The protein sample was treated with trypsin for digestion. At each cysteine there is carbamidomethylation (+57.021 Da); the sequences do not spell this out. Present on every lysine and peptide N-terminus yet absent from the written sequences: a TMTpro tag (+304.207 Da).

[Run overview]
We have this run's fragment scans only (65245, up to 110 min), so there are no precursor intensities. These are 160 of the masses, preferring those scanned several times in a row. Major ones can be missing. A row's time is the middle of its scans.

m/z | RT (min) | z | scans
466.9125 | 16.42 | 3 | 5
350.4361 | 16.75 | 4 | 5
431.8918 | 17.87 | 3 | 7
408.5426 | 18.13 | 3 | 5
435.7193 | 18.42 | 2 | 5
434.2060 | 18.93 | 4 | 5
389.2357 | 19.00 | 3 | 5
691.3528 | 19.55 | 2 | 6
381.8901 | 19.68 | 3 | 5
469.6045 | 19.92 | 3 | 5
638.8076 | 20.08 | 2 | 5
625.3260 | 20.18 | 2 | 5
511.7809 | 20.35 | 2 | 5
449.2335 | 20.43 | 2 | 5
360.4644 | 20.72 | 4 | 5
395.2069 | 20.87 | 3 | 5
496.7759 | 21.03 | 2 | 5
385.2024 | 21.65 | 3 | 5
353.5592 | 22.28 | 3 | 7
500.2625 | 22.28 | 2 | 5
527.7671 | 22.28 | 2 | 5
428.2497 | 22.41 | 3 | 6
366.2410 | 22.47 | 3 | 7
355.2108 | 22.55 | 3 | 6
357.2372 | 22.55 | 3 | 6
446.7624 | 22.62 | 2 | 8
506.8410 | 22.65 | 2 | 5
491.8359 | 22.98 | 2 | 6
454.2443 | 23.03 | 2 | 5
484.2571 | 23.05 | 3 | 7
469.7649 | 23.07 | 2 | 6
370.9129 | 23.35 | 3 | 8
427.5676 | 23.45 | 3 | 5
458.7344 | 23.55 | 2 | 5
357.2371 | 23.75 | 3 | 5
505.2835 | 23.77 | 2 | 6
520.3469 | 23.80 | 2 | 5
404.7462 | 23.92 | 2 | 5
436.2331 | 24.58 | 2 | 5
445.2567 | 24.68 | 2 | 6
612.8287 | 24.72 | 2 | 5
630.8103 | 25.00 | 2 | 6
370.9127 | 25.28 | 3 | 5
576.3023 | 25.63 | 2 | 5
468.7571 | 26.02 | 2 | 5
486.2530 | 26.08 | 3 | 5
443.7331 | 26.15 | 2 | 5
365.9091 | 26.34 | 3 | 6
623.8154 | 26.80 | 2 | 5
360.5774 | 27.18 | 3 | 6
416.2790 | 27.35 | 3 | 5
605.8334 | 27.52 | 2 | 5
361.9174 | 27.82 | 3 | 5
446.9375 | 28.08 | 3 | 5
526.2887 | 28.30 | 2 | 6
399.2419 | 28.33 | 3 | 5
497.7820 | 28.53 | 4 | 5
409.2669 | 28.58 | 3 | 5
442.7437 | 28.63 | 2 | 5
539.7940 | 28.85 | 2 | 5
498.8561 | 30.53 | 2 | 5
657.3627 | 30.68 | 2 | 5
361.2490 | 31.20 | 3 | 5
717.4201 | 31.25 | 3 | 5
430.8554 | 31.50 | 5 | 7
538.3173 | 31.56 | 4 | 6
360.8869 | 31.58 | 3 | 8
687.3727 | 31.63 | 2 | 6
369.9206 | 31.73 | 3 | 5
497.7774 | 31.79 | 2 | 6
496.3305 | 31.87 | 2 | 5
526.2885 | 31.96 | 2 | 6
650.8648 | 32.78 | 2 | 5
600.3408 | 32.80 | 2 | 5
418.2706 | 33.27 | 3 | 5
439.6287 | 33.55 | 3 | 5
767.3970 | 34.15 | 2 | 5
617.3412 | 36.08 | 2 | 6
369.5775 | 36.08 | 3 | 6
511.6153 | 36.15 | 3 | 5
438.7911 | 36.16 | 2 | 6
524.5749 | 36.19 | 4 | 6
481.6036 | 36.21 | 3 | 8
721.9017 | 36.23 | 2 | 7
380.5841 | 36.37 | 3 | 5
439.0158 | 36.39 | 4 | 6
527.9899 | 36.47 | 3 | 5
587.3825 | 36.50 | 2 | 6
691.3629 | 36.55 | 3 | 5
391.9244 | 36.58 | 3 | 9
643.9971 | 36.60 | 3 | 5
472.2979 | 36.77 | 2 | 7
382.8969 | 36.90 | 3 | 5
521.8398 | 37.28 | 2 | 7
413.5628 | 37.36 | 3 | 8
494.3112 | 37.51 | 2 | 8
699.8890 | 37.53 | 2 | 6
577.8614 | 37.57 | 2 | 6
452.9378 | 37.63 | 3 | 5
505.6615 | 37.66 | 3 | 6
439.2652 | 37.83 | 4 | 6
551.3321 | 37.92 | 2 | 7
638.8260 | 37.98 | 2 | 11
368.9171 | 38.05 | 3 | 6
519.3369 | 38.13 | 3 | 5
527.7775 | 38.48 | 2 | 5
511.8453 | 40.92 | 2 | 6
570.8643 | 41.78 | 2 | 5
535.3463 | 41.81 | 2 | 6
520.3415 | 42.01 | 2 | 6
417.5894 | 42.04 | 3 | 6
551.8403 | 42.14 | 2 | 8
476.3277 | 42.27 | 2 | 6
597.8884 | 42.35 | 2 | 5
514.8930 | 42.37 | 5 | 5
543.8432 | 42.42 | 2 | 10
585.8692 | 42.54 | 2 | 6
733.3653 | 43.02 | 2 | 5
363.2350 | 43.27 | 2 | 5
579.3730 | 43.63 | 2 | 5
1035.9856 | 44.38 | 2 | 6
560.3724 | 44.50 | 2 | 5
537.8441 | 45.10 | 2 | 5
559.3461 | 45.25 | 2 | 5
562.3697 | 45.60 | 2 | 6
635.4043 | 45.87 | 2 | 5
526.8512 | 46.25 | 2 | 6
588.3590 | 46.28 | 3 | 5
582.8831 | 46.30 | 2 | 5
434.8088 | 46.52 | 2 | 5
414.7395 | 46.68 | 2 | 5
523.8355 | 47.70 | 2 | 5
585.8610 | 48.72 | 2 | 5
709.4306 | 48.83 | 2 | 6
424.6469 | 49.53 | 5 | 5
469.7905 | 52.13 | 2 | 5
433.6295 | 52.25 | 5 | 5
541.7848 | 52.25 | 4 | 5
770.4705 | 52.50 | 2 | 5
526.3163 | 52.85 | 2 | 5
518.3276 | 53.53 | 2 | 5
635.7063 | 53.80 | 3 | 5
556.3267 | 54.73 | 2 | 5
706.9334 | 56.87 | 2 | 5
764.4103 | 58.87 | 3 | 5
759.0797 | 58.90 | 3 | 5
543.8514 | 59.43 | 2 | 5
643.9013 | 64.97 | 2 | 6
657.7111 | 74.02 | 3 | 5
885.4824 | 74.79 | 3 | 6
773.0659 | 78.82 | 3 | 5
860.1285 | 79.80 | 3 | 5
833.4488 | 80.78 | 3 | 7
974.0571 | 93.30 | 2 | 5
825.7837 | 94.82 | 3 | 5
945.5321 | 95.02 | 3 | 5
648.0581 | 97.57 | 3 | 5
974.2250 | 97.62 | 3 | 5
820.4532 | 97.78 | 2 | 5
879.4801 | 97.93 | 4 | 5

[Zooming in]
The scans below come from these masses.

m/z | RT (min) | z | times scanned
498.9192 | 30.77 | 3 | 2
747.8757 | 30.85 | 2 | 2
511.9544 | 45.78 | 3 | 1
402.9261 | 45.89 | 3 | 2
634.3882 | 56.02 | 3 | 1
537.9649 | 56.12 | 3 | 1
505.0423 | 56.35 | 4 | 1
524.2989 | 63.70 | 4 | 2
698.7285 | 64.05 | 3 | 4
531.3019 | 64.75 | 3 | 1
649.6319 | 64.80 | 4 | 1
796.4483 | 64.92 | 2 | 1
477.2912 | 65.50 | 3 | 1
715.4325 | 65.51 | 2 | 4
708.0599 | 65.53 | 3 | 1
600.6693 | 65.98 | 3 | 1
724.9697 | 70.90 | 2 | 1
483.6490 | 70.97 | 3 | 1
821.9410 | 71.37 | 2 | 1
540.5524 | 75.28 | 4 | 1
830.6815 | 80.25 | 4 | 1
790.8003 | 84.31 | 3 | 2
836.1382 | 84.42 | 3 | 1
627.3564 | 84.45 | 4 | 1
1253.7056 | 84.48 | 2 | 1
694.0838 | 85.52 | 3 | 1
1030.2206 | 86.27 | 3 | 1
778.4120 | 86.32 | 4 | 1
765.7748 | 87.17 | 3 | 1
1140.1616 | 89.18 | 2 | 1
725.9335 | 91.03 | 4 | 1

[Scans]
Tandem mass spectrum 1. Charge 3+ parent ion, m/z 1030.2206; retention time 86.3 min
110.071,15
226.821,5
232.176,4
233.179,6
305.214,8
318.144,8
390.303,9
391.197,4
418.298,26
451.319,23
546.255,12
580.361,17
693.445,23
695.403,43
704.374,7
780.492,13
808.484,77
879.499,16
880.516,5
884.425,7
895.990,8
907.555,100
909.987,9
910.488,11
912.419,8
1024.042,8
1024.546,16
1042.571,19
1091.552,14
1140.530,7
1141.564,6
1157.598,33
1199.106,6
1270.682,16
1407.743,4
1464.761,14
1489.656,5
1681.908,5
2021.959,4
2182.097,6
Marked peaks: y1 +K (451.319); y2 +E (580.361); y3 +L (693.445); y6 +YAD (1042.571); y7 +D (1157.598); y8 +I (1270.682); y9 +H (1407.743); y9^2 (704.374); y10 +G (1464.761); y17 (2182.097); y17^2 (1091.552); b1 +L (418.298); b3 +YN (695.403); b4 +I (808.484); b5 +V (907.555); b13 (1681.908); b14^2 +H (909.987); b16^2 +ID (1024.042); a1 (390.303); a4 (780.492); precursor-NH3^3 (1024.546); int PYG (318.144); int YNI (391.197); int PYGID (546.255); H immonium (110.071); tag ion (305.214); b14^2 iso1 (910.488)
Ranked matches:
1. LYNIVPYGIDATGHIDYADLEK [99%]

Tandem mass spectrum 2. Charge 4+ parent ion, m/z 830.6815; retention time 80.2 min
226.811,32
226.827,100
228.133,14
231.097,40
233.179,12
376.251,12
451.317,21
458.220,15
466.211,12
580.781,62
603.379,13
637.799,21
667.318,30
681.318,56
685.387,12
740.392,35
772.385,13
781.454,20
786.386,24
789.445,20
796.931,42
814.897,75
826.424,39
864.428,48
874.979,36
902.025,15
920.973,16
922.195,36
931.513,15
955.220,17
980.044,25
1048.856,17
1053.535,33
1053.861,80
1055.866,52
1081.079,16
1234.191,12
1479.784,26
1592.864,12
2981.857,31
Marked peaks: y10 (1479.784); y10^2 (740.392); y11 +I (1592.864); y11^2 (796.931); y13^2 +GV (874.979); y14^2 +L (931.513); y15^2 +P (980.044); b6^2 (580.781); b7^2 +N (637.799); b8^2 +S (681.318); b10^2 +PL (786.386); b11^2 +G (814.897); b12^2 +V (864.428); b13^2 +I (920.973); precursor-NH3^4 (826.424); int TE (231.097)
Ranked matches:
1. YRYEEDNSPLGVIGSFTYTEKSR [90%]

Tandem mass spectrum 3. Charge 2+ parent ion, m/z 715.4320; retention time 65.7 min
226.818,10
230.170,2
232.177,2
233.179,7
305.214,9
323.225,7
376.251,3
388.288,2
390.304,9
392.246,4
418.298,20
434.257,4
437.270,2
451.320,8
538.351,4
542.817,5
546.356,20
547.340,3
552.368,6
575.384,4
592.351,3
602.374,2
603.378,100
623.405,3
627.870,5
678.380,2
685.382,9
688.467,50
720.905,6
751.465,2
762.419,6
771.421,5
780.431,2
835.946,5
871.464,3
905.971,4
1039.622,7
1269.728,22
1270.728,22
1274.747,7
Marked peaks: y1 +K (451.320); y2 +S (538.351); b1 +E (434.257); b2 +L (547.340); b3 +M (678.380); tag ion (305.214)
Ranked matches:
1. ELMTISK [90%]

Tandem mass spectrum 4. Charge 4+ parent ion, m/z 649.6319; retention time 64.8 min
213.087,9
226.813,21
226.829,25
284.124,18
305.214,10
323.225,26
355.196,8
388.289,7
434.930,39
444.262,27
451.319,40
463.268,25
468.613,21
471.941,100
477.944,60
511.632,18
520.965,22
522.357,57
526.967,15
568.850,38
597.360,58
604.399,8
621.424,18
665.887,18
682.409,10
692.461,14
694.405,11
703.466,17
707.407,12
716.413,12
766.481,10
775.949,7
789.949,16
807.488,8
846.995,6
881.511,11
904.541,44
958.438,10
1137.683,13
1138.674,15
Marked peaks: y1 +K (451.319); y2 +A (522.357); y3 +V (621.424); y4 +A (692.461); y5 +D (807.488); y6 +P (904.541); b5^2 (568.850); b6^2 +G (597.360); b7^2 +H (665.887); b7^3 (444.262); b8^2 +T (716.413); b8^3 (477.944); b9^2 +F (789.949); b9^3 (526.967); y3-NH3 (604.399); int PD (213.087); int PDA (284.124); tag ion (305.214)
Ranked matches:
1. GNKLDGHTFIPDAVAK [99%]

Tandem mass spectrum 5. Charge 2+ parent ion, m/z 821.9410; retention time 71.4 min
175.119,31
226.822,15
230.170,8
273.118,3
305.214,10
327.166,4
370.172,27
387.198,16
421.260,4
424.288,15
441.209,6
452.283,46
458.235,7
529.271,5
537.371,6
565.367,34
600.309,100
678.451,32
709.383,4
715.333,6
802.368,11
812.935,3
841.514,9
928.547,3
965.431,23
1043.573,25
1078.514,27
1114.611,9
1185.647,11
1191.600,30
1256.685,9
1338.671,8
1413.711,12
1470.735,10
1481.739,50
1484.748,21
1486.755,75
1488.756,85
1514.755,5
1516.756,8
Marked peaks: y1 +R (175.119); y3 +PD (387.198); y4 +A (458.235); y5 +A (529.271); y6 +A (600.309); y7 +D (715.333); y8 +S (802.368); y9 +Y (965.431); y10 +I (1078.514); y11 +I (1191.600); b1 +F (452.283); b2 +I (565.367); b3 +I (678.451); b4 +Y (841.514); b5 +S (928.547); b6 +D (1043.573); b7 +A (1114.611); b8 +A (1185.647); b9 +A (1256.685); y2-NH3 (273.118); y3-NH3 (370.172); y4-NH3 (441.209); a1 (424.288); a2 (537.371); precursor-H2O^2 (812.935); tag ion (305.214)
Ranked matches:
1. FIIYSDAAAPDR [99%]

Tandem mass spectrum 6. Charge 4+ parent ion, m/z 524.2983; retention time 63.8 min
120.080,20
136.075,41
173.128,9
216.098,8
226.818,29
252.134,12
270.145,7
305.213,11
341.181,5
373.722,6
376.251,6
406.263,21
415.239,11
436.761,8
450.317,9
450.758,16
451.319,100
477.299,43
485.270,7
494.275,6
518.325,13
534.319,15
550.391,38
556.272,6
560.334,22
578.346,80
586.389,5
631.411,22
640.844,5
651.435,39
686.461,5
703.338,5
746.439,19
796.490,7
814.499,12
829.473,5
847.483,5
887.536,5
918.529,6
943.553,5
Marked peaks: y1 +K (451.319); y2 +V (550.391); y3 +T (651.435); y4 +Y (814.499); b1 +T (406.263); b2 +A (477.299); b3 +T (578.346); b5 +PA (746.439); b6 +T (847.483); b7 +A (918.529); y4-H2O (796.490); y5-H2O (943.553); b3-H2O (560.334); b6-H2O (829.473); int SQ (216.098); int ATP-H2O (252.134); int ATP (270.145); int ATPA (341.181); int PATASQ (556.272); F immonium (120.080); Y immonium (136.075); tag ion (305.213)
Ranked matches:
1. TATPATASQFYTVK [99%]

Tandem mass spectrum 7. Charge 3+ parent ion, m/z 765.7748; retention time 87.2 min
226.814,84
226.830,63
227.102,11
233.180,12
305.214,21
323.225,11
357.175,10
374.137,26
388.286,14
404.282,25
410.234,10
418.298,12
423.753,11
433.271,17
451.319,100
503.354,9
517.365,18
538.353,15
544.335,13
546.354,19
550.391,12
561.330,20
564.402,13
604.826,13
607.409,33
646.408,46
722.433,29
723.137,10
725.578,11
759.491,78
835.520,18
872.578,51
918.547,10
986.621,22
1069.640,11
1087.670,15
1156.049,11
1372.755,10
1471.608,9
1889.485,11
Marked peaks: y1 +K (451.319); y2 +V (550.391); y3 +G (607.409); y4 +N(deam) (722.433); y5 +L (835.520); y8^2 +PEM(ox) (604.826); b1 +V (404.282); b2 +L (517.365); b3 +E (646.408); b4 +L (759.491); b5 +I (872.578); b6 +N (986.621); b7 +T (1087.670); int PE (227.102); int PEM(ox) (374.137); tag ion (305.214)
Ranked matches:
1. VLELINTPEM(ox)LN(deam)GVK [95%]

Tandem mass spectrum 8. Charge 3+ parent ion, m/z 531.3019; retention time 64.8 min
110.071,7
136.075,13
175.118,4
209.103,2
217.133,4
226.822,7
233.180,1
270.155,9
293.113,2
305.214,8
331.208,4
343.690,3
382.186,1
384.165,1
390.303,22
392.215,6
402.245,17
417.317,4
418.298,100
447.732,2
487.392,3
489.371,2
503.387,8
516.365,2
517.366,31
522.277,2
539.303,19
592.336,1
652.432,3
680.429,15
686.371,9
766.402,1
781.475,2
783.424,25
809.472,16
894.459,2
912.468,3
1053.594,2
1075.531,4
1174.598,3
Marked peaks: y1 +R (175.118); y3 +GV (331.208); y4 +A (402.245); y5 +H (539.303); y5^2 (270.155); y6 +F (686.371); y6^2 (343.690); y7 +P (783.424); y7^2 (392.215); y8 +E (912.468); y9 +Y (1075.531); y10 +V (1174.598); b1 +L (418.298); b2 +V (517.366); b3 +Y (680.429); b4 +E (809.472); b6 +PF (1053.594); y5-NH3 (522.277); y7-NH3 (766.402); y8-H2O (894.459); y8-H2O^2 (447.732); a1 (390.303); a2 (489.371); a3 (652.432); a4 (781.475); int HA (209.103); int YE (293.113); int PFH (382.186); H immonium (110.071); Y immonium (136.075); tag ion (305.214)
Ranked matches:
1. LVYEPFHAGVR [99%]

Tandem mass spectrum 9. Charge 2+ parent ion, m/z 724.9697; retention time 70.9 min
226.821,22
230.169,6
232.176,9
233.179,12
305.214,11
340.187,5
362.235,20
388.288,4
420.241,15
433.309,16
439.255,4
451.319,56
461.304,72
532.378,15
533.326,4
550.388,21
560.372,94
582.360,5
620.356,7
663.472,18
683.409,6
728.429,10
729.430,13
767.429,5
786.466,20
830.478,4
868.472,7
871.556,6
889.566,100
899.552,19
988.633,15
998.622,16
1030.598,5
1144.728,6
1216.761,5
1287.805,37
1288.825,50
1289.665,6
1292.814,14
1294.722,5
Marked peaks: y1 +K (451.319); y2 +V (550.388); y3 +L (663.472); y5 +PQ(deam) (889.566); y6 +V (988.633); b1 +G (362.235); b2 +V (461.304); b3 +V (560.372); b5 +PQ(deam) (786.466); b6 +L (899.552); b7 +V (998.622); a2 (433.309); a3 (532.378); a6 (871.556); int PQ(deam)L (340.187); int VPQ(deam)L (439.255); tag ion (305.214)
Ranked matches:
1. GVVPQ(deam)LVK [98%]

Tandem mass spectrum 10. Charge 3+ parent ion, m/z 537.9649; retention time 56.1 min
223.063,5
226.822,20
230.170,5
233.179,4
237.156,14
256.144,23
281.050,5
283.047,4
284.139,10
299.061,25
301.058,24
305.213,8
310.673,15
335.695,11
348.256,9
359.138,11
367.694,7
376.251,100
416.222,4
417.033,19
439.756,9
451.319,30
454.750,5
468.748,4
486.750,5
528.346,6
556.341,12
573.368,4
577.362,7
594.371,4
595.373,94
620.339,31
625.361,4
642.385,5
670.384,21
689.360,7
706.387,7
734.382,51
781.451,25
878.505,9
Marked peaks: y1 +K (451.319); y3 +GS (595.373); y4 +W (781.451); y5 +P (878.505); y5^2 (439.756); b1 +A (376.251); b3 +PM(ox) (620.339); b4 +N (734.382); y3-H2O (577.362); b3-CH4SO (556.341); b4-CH4SO (670.384); a1 (348.256); a4 (706.387); int PW-CO (256.144); int PW (284.139); int PM(ox)N (359.138); tag ion (305.213)
Ranked matches:
1. APM(ox)NPWGSK [99%]

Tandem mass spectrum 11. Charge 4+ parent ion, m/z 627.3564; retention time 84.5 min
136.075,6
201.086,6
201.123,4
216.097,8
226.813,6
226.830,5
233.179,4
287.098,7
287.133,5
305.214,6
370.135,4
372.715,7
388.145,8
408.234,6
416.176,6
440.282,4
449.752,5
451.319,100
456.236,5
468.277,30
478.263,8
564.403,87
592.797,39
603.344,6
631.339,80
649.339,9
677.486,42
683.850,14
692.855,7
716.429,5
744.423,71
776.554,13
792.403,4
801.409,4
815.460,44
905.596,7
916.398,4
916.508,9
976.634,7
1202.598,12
Marked peaks: y1 +K (451.319); y2 +L (564.403); y3 +L (677.486); y4 +V (776.554); y5 +E (905.596); y6 +A (976.634); b1 +Y (468.277); b2 +Y (631.339); b3 +L (744.423); b4 +A (815.460); b5 +T (916.508); b9 (1202.598); a1 (440.282); a2 (603.344); a3 (716.429); int AE (201.086); int IS (201.123); int SQ (216.097); int GGGD (287.098); int SQA (287.133); int SQAE (416.176); Y immonium (136.075); tag ion (305.214)
Ranked matches:
1. YYLATGGGDISQAEVLLK [99%]

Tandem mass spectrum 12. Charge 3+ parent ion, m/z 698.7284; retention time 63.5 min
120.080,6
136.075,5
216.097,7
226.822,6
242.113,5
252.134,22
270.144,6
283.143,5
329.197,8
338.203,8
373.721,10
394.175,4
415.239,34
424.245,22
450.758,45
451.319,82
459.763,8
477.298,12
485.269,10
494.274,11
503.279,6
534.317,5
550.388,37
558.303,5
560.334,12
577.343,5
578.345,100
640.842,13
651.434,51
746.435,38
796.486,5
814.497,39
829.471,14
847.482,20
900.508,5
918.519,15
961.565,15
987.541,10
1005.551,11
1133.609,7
The same neutral mass as scan 6, at another charge and at about the same time. Shared peaks include scan 6's b3, b5, b6, b7, y1, y2, y3 and y4.
Marked peaks: y1 +K (451.319); y2 +V (550.388); y3 +T (651.434); y4 +Y (814.497); y5 +F (961.565); b2 +TA (477.298); b3 +T (578.345); b5 +PA (746.435); b6 +T (847.482); b7 +A (918.519); b8 +S (1005.551); b9 +Q (1133.609); y4-H2O (796.486); b3-H2O (560.334); b6-H2O (829.471); b7-H2O (900.508); b8-H2O (987.541); int SQ (216.097); int ATP-H2O (252.134); int ATP (270.144); F immonium (120.080); Y immonium (136.075)
Ranked matches:
1. TATPATASQFYTVK [99%]

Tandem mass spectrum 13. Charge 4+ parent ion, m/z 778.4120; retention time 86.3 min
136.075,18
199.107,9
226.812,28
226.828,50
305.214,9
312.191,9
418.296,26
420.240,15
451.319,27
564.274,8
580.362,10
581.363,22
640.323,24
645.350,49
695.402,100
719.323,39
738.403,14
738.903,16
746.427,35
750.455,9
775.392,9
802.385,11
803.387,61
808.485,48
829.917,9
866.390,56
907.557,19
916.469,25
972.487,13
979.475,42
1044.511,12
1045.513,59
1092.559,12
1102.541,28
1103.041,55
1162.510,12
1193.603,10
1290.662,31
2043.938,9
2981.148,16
Marked peaks: y1 +K (451.319); y2 +E (580.362); y12^2 (829.917); y15^2 +GID (972.487); y17^2 +PY (1102.541); b1 +L (418.296); b2 +Y (581.363); b3 +N (695.402); b4 +I (808.485); b5 +V (907.557); y16-NH3^2 (1045.513); Y immonium (136.075); tag ion (305.214); y17^2 iso1 (1103.041)
Ranked matches:
1. LYNIVPYGIDATGHIDYADLEK, carrying a sodium ion in place of a proton (+21.982 Da) at an undetermined site [40%]
2. none of these [60%]

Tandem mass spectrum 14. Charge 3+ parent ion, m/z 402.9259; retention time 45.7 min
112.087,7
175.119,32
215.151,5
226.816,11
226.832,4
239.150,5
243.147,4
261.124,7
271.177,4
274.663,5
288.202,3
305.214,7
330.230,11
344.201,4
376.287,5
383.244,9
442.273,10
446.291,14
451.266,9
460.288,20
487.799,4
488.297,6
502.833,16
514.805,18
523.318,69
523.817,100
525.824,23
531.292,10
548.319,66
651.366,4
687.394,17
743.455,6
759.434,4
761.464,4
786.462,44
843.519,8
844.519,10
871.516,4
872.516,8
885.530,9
Marked peaks: y1 +R (175.119); y2 +I (288.202); y3 +Y (451.266); y4 +P (548.319); y4^2 (274.663); b3^2 +VVR (330.230); b5^2 +PY (460.288); y2-NH3 (271.177); y4-NH3 (531.292); y5-NH3 (687.394); y5-NH3^2 (344.201); y6-NH3 (786.462); a1 (376.287); R-NH3 immonium (112.087); tag ion (305.214)
Ranked matches:
1. VVRPYIR [75%]
2. none of these [25%]

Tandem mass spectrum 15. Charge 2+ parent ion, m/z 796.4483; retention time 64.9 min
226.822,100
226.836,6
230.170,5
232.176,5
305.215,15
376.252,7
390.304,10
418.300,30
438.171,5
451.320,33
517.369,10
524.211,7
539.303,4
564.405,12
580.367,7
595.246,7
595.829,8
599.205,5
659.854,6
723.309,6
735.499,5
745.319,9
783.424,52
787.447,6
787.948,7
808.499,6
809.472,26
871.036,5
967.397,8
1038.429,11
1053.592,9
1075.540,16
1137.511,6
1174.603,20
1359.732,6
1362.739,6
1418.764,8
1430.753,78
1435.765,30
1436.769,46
The same neutral mass as scan 8, in a different charge state and at about the same time. Shared peaks include scan 8's b1, b2, b4, b6, y5, y7, y9 and y10.
Marked peaks: y5 (539.303); y7 +PF (783.424); y9 +YE (1075.540); y10 +V (1174.603); b1 +L (418.300); b2 +V (517.369); b4 +YE (809.472); b6 +PF (1053.592); b7^2 +H (595.829); b9^2 +AG (659.854); a1 (390.304); precursor-H2O^2 (787.447); precursor-NH3^2 (787.948); tag ion (305.215)
Ranked matches:
1. LVYEPFHAGVR [99%]

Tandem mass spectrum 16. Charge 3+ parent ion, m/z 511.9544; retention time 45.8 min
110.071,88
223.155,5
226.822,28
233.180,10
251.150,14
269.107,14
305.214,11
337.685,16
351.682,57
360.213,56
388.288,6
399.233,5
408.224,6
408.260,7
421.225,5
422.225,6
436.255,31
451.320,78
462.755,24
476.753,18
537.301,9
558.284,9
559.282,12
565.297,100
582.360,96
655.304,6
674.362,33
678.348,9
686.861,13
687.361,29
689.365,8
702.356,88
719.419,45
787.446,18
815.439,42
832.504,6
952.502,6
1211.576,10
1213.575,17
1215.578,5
Marked peaks: y1 +K (451.320); y2 +M (582.360); y3 +H (719.419); y3^2 (360.213); y4 +L (832.504); b1 +M (436.255); b2 +E (565.297); b3 +H (702.356); b3^2 (351.682); b4 +L (815.439); b4^2 (408.224); b5 +H (952.502); b5^2 (476.753); a1 (408.260); a2 (537.301); a3 (674.362); a4 (787.446); int HL-CO (223.155); int HL (251.150); int HM (269.107); H immonium (110.071); tag ion (305.214)
Ranked matches:
1. MEHLHMK [99%]

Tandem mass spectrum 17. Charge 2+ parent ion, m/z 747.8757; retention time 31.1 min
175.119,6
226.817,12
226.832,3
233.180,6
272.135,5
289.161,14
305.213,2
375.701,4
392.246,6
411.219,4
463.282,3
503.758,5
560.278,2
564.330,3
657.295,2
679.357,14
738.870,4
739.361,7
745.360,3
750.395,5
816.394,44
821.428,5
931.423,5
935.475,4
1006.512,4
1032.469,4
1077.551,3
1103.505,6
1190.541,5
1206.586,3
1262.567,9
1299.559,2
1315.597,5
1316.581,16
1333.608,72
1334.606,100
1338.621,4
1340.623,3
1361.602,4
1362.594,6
Marked peaks: y1 +R (175.119); y2 +N (289.161); y5 +AAQ(deam) (560.278); y7 +AN (745.360); y8 +A (816.394); y9 +D (931.423); y10 +T (1032.469); y11 +A (1103.505); b1 +S (392.246); b2 +A (463.282); b3 +T (564.330); b4 +D (679.357); b5 +A (750.395); b6 +A (821.428); b7 +N (935.475); b8 +A (1006.512); b9 +A (1077.551); b10 +Q(deam) (1206.586); y2-NH3 (272.135); y6-NH3 (657.295); precursor-H2O^2 (738.870); precursor-NH3^2 (739.361); tag ion (305.213)
Ranked matches:
1. SATDAANAAQ(deam)NR [99%]

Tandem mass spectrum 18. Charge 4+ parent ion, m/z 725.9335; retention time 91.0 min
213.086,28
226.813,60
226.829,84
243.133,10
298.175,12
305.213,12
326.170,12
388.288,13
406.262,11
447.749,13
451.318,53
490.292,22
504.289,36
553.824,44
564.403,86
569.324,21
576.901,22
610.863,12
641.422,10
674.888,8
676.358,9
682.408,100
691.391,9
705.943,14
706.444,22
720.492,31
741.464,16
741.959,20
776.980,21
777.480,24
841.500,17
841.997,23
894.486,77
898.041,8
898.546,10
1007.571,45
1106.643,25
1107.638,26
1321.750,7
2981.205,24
Marked peaks: y1 +K (451.318); y2 +I (564.403); y4 +GV (720.492); y5^2 +K (576.901); y6^2 +E (641.422); y7^2 +E (705.943); y8^2 +A (741.464); y9^2 +A (776.980); y10^2 +E (841.500); y11^2 +I (898.041); b1 +T (406.262); b2 +Y (569.324); b3 +L (682.408); b5 +PD (894.486); b6 +I (1007.571); b7 +V (1106.643); int PD (213.086); int IE (243.133); int LPD (326.170); int EEK (691.391); tag ion (305.213); y7^2 iso1 (706.444); y8^2 iso1 (741.959); y9^2 iso1 (777.480); y10^2 iso1 (841.997); y11^2 iso1 (898.546); b7 iso1 (1107.638)
Ranked matches:
1. TYLPDIVIEAAEEKGVIK [99%]

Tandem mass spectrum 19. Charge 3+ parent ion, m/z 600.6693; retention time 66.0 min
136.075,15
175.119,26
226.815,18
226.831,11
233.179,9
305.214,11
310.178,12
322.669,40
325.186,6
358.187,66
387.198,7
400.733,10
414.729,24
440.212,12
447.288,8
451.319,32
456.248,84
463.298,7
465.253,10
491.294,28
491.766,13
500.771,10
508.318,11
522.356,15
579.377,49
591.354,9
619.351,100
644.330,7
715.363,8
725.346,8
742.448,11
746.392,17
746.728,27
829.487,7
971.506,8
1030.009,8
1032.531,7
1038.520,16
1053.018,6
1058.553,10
Marked peaks: y1 +K (451.319); y2 +A (522.356); y3 +G (579.377); y4 +Y (742.448); y6 +ND (971.506); b1 +W (491.294); b2 +Q (619.351); b4 +PI (829.487); b6 +ND (1058.553); a1 (463.298); a2 (591.354); int PIN (325.186); int PIND (440.212); Y immonium (136.075); tag ion (305.214)
Ranked matches:
1. WQPINDYGAK [99%]

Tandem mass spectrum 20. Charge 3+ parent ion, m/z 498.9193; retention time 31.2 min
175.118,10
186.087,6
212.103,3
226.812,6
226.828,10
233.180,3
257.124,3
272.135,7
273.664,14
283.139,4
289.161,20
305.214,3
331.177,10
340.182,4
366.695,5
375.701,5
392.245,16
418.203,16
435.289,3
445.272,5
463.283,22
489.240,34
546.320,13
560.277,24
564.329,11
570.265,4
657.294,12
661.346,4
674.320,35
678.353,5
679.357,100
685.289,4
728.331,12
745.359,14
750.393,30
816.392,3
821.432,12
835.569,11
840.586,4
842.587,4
The same neutral mass as scan 17, at another charge and at about the same time. Shared peaks include that scan's b4, b5, b6, y1, y2, y5, y7 and y8.
Marked peaks: y1 +R (175.118); y2 +N (289.161); y3 +Q(deam) (418.203); y4 +A (489.240); y5 +A (560.277); y6 +N (674.320); y7 +A (745.359); y8 +A (816.392); b1 +S (392.245); b2 +A (463.283); b3 +T (564.329); b4 +D (679.357); b5 +A (750.393); b6 +A (821.432); y2-NH3 (272.135); y6-NH3 (657.294); y7-NH3 (728.331); b2-H2O (445.272); b3-H2O (546.320); b4-H2O (661.346); a2 (435.289); int AN (186.087); int AAN (257.124); tag ion (305.214)
Ranked matches:
1. SATDAANAAQ(deam)NR [95%]

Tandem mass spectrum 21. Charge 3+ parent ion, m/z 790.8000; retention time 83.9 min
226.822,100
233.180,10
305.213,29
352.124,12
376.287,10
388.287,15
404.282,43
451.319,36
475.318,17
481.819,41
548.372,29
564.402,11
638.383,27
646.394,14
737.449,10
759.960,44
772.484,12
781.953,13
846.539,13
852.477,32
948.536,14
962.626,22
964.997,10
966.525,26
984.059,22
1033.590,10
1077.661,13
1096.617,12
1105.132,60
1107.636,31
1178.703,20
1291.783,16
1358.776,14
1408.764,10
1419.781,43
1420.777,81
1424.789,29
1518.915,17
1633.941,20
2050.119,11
Marked peaks: y5 (962.626); y5^2 (481.819); y6 +D (1077.661); y7 +T (1178.703); y8 +L (1291.783); y8^2 (646.394); y11 +GGI (1518.915); y11^2 (759.960); y12 +D (1633.941); y14^2 +YV (948.536); y15^2 +A (984.059); b1 +V (404.282); b2 +A (475.318); b3 +Y (638.383); b4 +V (737.449); b5 +D (852.477); b7 +GG (966.525); b11 (1408.764); a1 (376.287); tag ion (305.213)
Ranked matches:
1. VAYVDGGILTDLKIER [99%]

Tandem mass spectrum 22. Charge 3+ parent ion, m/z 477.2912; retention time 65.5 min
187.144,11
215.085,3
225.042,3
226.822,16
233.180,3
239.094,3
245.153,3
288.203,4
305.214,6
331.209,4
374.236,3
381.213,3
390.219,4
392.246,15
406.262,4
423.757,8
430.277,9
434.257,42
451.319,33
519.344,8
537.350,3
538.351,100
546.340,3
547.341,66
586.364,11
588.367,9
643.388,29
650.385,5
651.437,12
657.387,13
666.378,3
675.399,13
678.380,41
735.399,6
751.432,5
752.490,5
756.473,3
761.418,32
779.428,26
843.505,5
Same neutral mass as scan 3, in a different charge state and at about the same time. Recurring here: that scan's b1, b2, b3, y1 and y2.
Marked peaks: y1 +K (451.319); y2 +S (538.351); y3 +I (651.437); y4 +T (752.490); b1 +E (434.257); b2 +L (547.341); b3 +M (678.380); b4 +T (779.428); b4-H2O (761.418); a1 (406.262); a2 (519.344); a3 (650.385); a4 (751.432); tag ion (305.214)
Ranked matches:
1. ELMTISK [99%]

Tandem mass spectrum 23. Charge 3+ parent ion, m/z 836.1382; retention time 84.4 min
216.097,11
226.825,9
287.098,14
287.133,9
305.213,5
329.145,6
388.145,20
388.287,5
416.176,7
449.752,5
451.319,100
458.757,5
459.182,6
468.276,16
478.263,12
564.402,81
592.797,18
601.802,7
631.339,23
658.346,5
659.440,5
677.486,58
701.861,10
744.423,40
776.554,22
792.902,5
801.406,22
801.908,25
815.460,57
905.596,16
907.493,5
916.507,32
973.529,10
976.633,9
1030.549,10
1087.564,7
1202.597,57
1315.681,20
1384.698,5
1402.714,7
The same neutral mass as scan 11, at another charge and at about the same time. Shared peaks include scan 11's b5, b9, y1, y2, y3, y4, y5 and y6.
Marked peaks: y1 +K (451.319); y2 +L (564.402); y3 +L (677.486); y4 +V (776.554); y5 +E (905.596); y6 +A (976.633); b1 +Y (468.276); b2 +Y (631.339); b3 +L (744.423); b4 +A (815.460); b5 +T (916.507); b6 +G (973.529); b7 +G (1030.549); b8 +G (1087.564); b9 +D (1202.597); b10 +I (1315.681); b11 +S (1402.714); b11-H2O (1384.698); int SQ (216.097); int GGGD (287.098); int SQA (287.133); int QAE (329.145); int SQAE (416.176); tag ion (305.213)
Ranked matches:
1. YYLATGGGDISQAEVLLK [99%]

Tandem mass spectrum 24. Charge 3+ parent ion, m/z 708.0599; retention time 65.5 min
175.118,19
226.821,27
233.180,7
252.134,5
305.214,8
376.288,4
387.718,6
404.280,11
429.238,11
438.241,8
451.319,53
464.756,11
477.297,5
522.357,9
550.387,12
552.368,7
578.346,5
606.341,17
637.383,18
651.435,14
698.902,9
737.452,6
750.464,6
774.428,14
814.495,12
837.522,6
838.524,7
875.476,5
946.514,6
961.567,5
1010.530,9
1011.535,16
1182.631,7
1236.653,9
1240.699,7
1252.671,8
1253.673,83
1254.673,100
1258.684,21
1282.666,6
Relative to scan 6, this peptide measures about 27.99 Da heavier. Shared peaks include that scan's b2, y1, y2, y3 and y4. Shifted by that mass: that scan's b3 to 606.341, b5 to 774.428, b6 to 875.476, b7 to 946.514.
Marked peaks: y1 +K (451.319); y2 +V (550.387); y3 +T (651.435); y4 +Y (814.495); y5 +F (961.567); b2 +TA (477.297); b3 +T(fo) (606.341); b5 +PA (774.428); b6 +T (875.476); b7 +A (946.514); a3 (578.346); tag ion (305.214)
Ranked matches:
1. TAT(fo)PATASQFYTVK [85%]
2. none of these [15%]

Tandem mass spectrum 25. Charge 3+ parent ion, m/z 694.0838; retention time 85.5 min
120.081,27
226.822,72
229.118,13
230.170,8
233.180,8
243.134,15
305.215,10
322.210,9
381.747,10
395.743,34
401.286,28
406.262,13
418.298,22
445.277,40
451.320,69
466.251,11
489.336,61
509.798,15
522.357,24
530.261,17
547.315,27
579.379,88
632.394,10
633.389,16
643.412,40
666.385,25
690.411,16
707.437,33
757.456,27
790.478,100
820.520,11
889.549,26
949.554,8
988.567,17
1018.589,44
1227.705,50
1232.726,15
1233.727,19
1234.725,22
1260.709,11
Marked peaks: y1 +K (451.320); y2 +A (522.357); y3 +G (579.379); y4 +Q (707.437); y5 +I (820.520); y6 +E (949.554); b1 +L (418.298); b2 +A (489.336); b4 +PG (643.412); b5 +F (790.478); b6 +V (889.549); b7 +E (1018.589); b9 +LE (1260.709); y4-NH3 (690.411); a9 (1232.726); int VE (229.118); int EL (243.134); int PGFVE (530.261); F immonium (120.081); tag ion (305.215); a9 iso1 (1233.727); a9 iso2 (1234.725)
Ranked matches:
1. LAPGFVELEIQGAK [99%]
Likely interfering peptide: VLDQLDLLR, charge 2, m/z 694.93; its peaks: y3 (401.286); b3 (632.394); y6 (757.456); b6 (988.567)

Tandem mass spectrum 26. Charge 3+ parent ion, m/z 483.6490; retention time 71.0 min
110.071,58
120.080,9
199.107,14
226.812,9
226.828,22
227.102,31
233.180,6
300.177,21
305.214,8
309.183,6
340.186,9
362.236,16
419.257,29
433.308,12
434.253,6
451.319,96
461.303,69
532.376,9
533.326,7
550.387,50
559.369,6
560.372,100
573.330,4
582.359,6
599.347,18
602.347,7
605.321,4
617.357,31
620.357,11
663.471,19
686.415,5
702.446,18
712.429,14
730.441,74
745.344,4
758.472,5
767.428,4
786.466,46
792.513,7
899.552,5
The same neutral mass as scan 9, at another charge and at about the same time. Recurring here: that scan's b1, b2, b3, b5, b6, y1, y2 and y3.
Marked peaks: y1 +K (451.319); y2 +V (550.387); y3 +L (663.471); y4 +Q(deam) (792.513); b1 +G (362.236); b2 +V (461.303); b3 +V (560.372); b5 +PQ(deam) (786.466); b6 +L (899.552); a2 (433.308); a3 (532.376); a5 (758.472); int PQ(deam)-CO (199.107); int PQ(deam) (227.102); int PQ(deam)L (340.186); tag ion (305.214)
Ranked matches:
1. GVVPQ(deam)LVK [99%]

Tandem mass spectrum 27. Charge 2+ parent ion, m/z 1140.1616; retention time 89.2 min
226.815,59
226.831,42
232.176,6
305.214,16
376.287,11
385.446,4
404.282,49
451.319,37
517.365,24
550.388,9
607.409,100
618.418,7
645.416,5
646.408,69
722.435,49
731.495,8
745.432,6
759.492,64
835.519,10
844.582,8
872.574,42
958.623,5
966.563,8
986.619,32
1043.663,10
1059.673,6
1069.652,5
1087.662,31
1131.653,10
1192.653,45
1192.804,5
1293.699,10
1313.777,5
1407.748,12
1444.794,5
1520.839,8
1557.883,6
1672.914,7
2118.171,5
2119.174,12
Compared with scan 7, this peptide measures about 15.99 Da lighter. Shared peaks include scan 7's b5, b6, b7, y1, y2, y3, y4 and y5.
Marked peaks: y1 +K (451.319); y2 +V (550.388); y3 +G (607.409); y4 +N(deam) (722.435); y5 +L (835.519); y6 +M (966.563); y8 +PE (1192.653); y9 +T (1293.699); y10 +N (1407.748); y11 +I (1520.839); b1 +V (404.282); b2 +L (517.365); b3 +E (646.408); b4 +L (759.492); b5 +I (872.574); b6 +N (986.619); b7 +T (1087.662); b10 +PEM (1444.794); b11 +L (1557.883); b12 +N(deam) (1672.914); b7-H2O (1069.652); a1 (376.287); a3 (618.418); a4 (731.495); a5 (844.582); a6 (958.623); a7 (1059.673); precursor-NH3^2 (1131.653); tag ion (305.214)
Ranked matches:
1. VLELINTPEMLN(deam)GVK [99%]

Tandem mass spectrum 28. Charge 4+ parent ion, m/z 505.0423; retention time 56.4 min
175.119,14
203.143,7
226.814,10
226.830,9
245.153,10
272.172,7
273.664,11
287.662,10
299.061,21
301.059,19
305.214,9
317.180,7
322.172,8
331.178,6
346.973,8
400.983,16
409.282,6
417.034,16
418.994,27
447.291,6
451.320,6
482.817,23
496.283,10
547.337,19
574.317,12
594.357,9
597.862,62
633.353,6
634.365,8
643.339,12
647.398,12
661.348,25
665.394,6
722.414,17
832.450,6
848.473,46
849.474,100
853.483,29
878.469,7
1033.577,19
Marked peaks: y1 +R (175.119); y2 +P (272.172); y4^2 +LK (409.282); y5^2 +F (482.817); y6^2 +E (547.337); y7^2 +T (597.862); y8^2 +V (647.398); tag ion (305.214)
Ranked matches:
1. M(ox)QGSVTEFLKPR [99%]

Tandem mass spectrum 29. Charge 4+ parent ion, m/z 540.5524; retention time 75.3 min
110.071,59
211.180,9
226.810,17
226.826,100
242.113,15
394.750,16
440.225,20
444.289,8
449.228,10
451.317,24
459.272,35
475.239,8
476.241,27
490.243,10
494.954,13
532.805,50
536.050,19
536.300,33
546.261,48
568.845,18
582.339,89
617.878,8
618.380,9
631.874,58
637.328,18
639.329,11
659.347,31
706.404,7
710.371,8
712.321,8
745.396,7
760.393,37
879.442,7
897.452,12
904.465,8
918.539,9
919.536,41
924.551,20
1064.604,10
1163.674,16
Marked peaks: y5 (546.261); y6 +L (659.347); y7 +T (760.393); y8 +H (897.452); y8^2 (449.228); b4^2 (394.750); b5^2 +E (459.272); b6 +F (1064.604); b6^2 (532.805); b7 +V (1163.674); b7^2 (582.339); b8^2 +V (631.874); y8-H2O (879.442); y8-H2O^2 (440.225); precursor-H2O^4 (536.050); precursor-NH3^4 (536.300); H immonium (110.071)
Ranked matches:
1. RVLDEFVVHTLGENAR [99%]

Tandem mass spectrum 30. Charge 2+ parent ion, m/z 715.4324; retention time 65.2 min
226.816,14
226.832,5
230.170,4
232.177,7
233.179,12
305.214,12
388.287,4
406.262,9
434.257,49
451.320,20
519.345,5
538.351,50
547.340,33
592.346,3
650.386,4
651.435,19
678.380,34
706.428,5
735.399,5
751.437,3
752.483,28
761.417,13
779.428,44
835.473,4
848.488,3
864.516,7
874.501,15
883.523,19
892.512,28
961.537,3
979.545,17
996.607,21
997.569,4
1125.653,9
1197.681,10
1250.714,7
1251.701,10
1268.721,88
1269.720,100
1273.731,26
Same precursor as scan 3 and at about the same time. The peaks in common include that scan's b1, b2, b3, y1 and y2.
Marked peaks: y1 +K (451.320); y2 +S (538.351); y3 +I (651.435); y4 +T (752.483); y5 +M (883.523); y6 +L (996.607); b1 +E (434.257); b2 +L (547.340); b3 +M (678.380); b4 +T (779.428); b5 +I (892.512); b6 +S (979.545); b4-H2O (761.417); b5-H2O (874.501); b6-H2O (961.537); a1 (406.262); a2 (519.345); a3 (650.386); a4 (751.437); a5 (864.516); precursor-H2O^2 (706.428); tag ion (305.214)
Ranked matches:
1. ELMTISK [99%]

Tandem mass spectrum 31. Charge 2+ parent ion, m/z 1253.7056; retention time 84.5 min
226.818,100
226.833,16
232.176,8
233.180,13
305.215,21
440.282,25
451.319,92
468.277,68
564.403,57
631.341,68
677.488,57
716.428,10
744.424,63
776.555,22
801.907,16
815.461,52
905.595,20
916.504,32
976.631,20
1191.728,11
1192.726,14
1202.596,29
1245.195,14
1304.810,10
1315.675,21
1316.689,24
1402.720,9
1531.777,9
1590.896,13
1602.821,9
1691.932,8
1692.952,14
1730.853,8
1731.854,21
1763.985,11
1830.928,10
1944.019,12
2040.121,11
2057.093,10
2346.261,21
The same neutral mass as scan 11, in a different charge state and at about the same time. The peaks in common include that scan's b5, b9, y1, y2, y3, y4, y5 and y6.
Marked peaks: y1 +K (451.319); y2 +L (564.403); y3 +L (677.488); y4 +V (776.555); y5 +E (905.595); y6 +A (976.631); y8 +SQ (1191.728); y9 +I (1304.810); y13 (1590.896); y14 +T (1691.932); b1 +Y (468.277); b2 +Y (631.341); b3 +L (744.424); b4 +A (815.461); b5 +T (916.504); b9 (1202.596); b10 +I (1315.675); b11 +S (1402.720); b14 +QAE (1730.853); a1 (440.282); a3 (716.428); precursor-NH3^2 (1245.195); tag ion (305.215); y8 iso1 (1192.726); b10 iso1 (1316.689)
Ranked matches:
1. YYLATGGGDISQAEVLLK [99%]

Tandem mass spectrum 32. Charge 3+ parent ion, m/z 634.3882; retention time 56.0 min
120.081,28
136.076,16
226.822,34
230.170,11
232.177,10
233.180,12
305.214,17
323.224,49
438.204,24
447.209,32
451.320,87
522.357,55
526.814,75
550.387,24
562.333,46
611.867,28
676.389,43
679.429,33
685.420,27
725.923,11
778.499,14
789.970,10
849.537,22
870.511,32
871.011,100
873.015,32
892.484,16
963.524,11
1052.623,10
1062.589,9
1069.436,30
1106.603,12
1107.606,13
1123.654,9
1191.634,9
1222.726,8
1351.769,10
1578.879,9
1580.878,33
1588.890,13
Marked peaks: y1 +K (451.320); y2 +V (550.387); y3 +E (679.429); y4 +V (778.499); b5 (1123.654); b5^2 (562.333); b6 +V (1222.726); b6^2 (611.867); b7 +E (1351.769); b7^2 (676.389); b8^2 +V (725.923); tag ion (305.214)
Ranked matches:
1. EAKEGVEVK [95%]

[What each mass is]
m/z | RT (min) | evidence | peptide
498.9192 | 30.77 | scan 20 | SATDAANAAQ(deam)NR
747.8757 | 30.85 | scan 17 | SATDAANAAQ(deam)NR
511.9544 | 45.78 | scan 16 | MEHLHMK
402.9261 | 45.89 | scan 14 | VVRPYIR (uncertain)
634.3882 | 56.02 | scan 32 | EAKEGVEVK
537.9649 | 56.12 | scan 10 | APM(ox)NPWGSK
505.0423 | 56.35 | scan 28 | M(ox)QGSVTEFLKPR
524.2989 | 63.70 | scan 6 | TATPATASQFYTVK
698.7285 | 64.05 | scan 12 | TATPATASQFYTVK
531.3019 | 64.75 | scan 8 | LVYEPFHAGVR
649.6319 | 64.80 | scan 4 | GNKLDGHTFIPDAVAK
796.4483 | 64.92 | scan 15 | LVYEPFHAGVR
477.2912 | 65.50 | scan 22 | ELMTISK
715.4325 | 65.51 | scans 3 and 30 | ELMTISK
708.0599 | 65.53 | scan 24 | TAT(fo)PATASQFYTVK
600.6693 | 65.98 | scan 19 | WQPINDYGAK
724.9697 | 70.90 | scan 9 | GVVPQ(deam)LVK
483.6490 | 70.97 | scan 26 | GVVPQ(deam)LVK
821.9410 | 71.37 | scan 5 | FIIYSDAAAPDR
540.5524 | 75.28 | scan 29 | RVLDEFVVHTLGENAR
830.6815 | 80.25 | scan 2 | YRYEEDNSPLGVIGSFTYTEKSR
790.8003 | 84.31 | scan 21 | VAYVDGGILTDLKIER
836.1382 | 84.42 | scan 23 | YYLATGGGDISQAEVLLK
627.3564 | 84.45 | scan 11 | YYLATGGGDISQAEVLLK
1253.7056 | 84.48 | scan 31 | YYLATGGGDISQAEVLLK
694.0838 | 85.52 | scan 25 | LAPGFVELEIQGAK
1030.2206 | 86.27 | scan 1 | LYNIVPYGIDATGHIDYADLEK
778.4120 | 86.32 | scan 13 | LYNIVPYGIDATGHIDYADLEK, carrying a sodium ion in place of a proton (+21.982 Da) at an undetermined site (only a guess)
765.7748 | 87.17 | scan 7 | VLELINTPEM(ox)LN(deam)GVK
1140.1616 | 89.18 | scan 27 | VLELINTPEMLN(deam)GVK
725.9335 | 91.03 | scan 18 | TYLPDIVIEAAEEKGVIK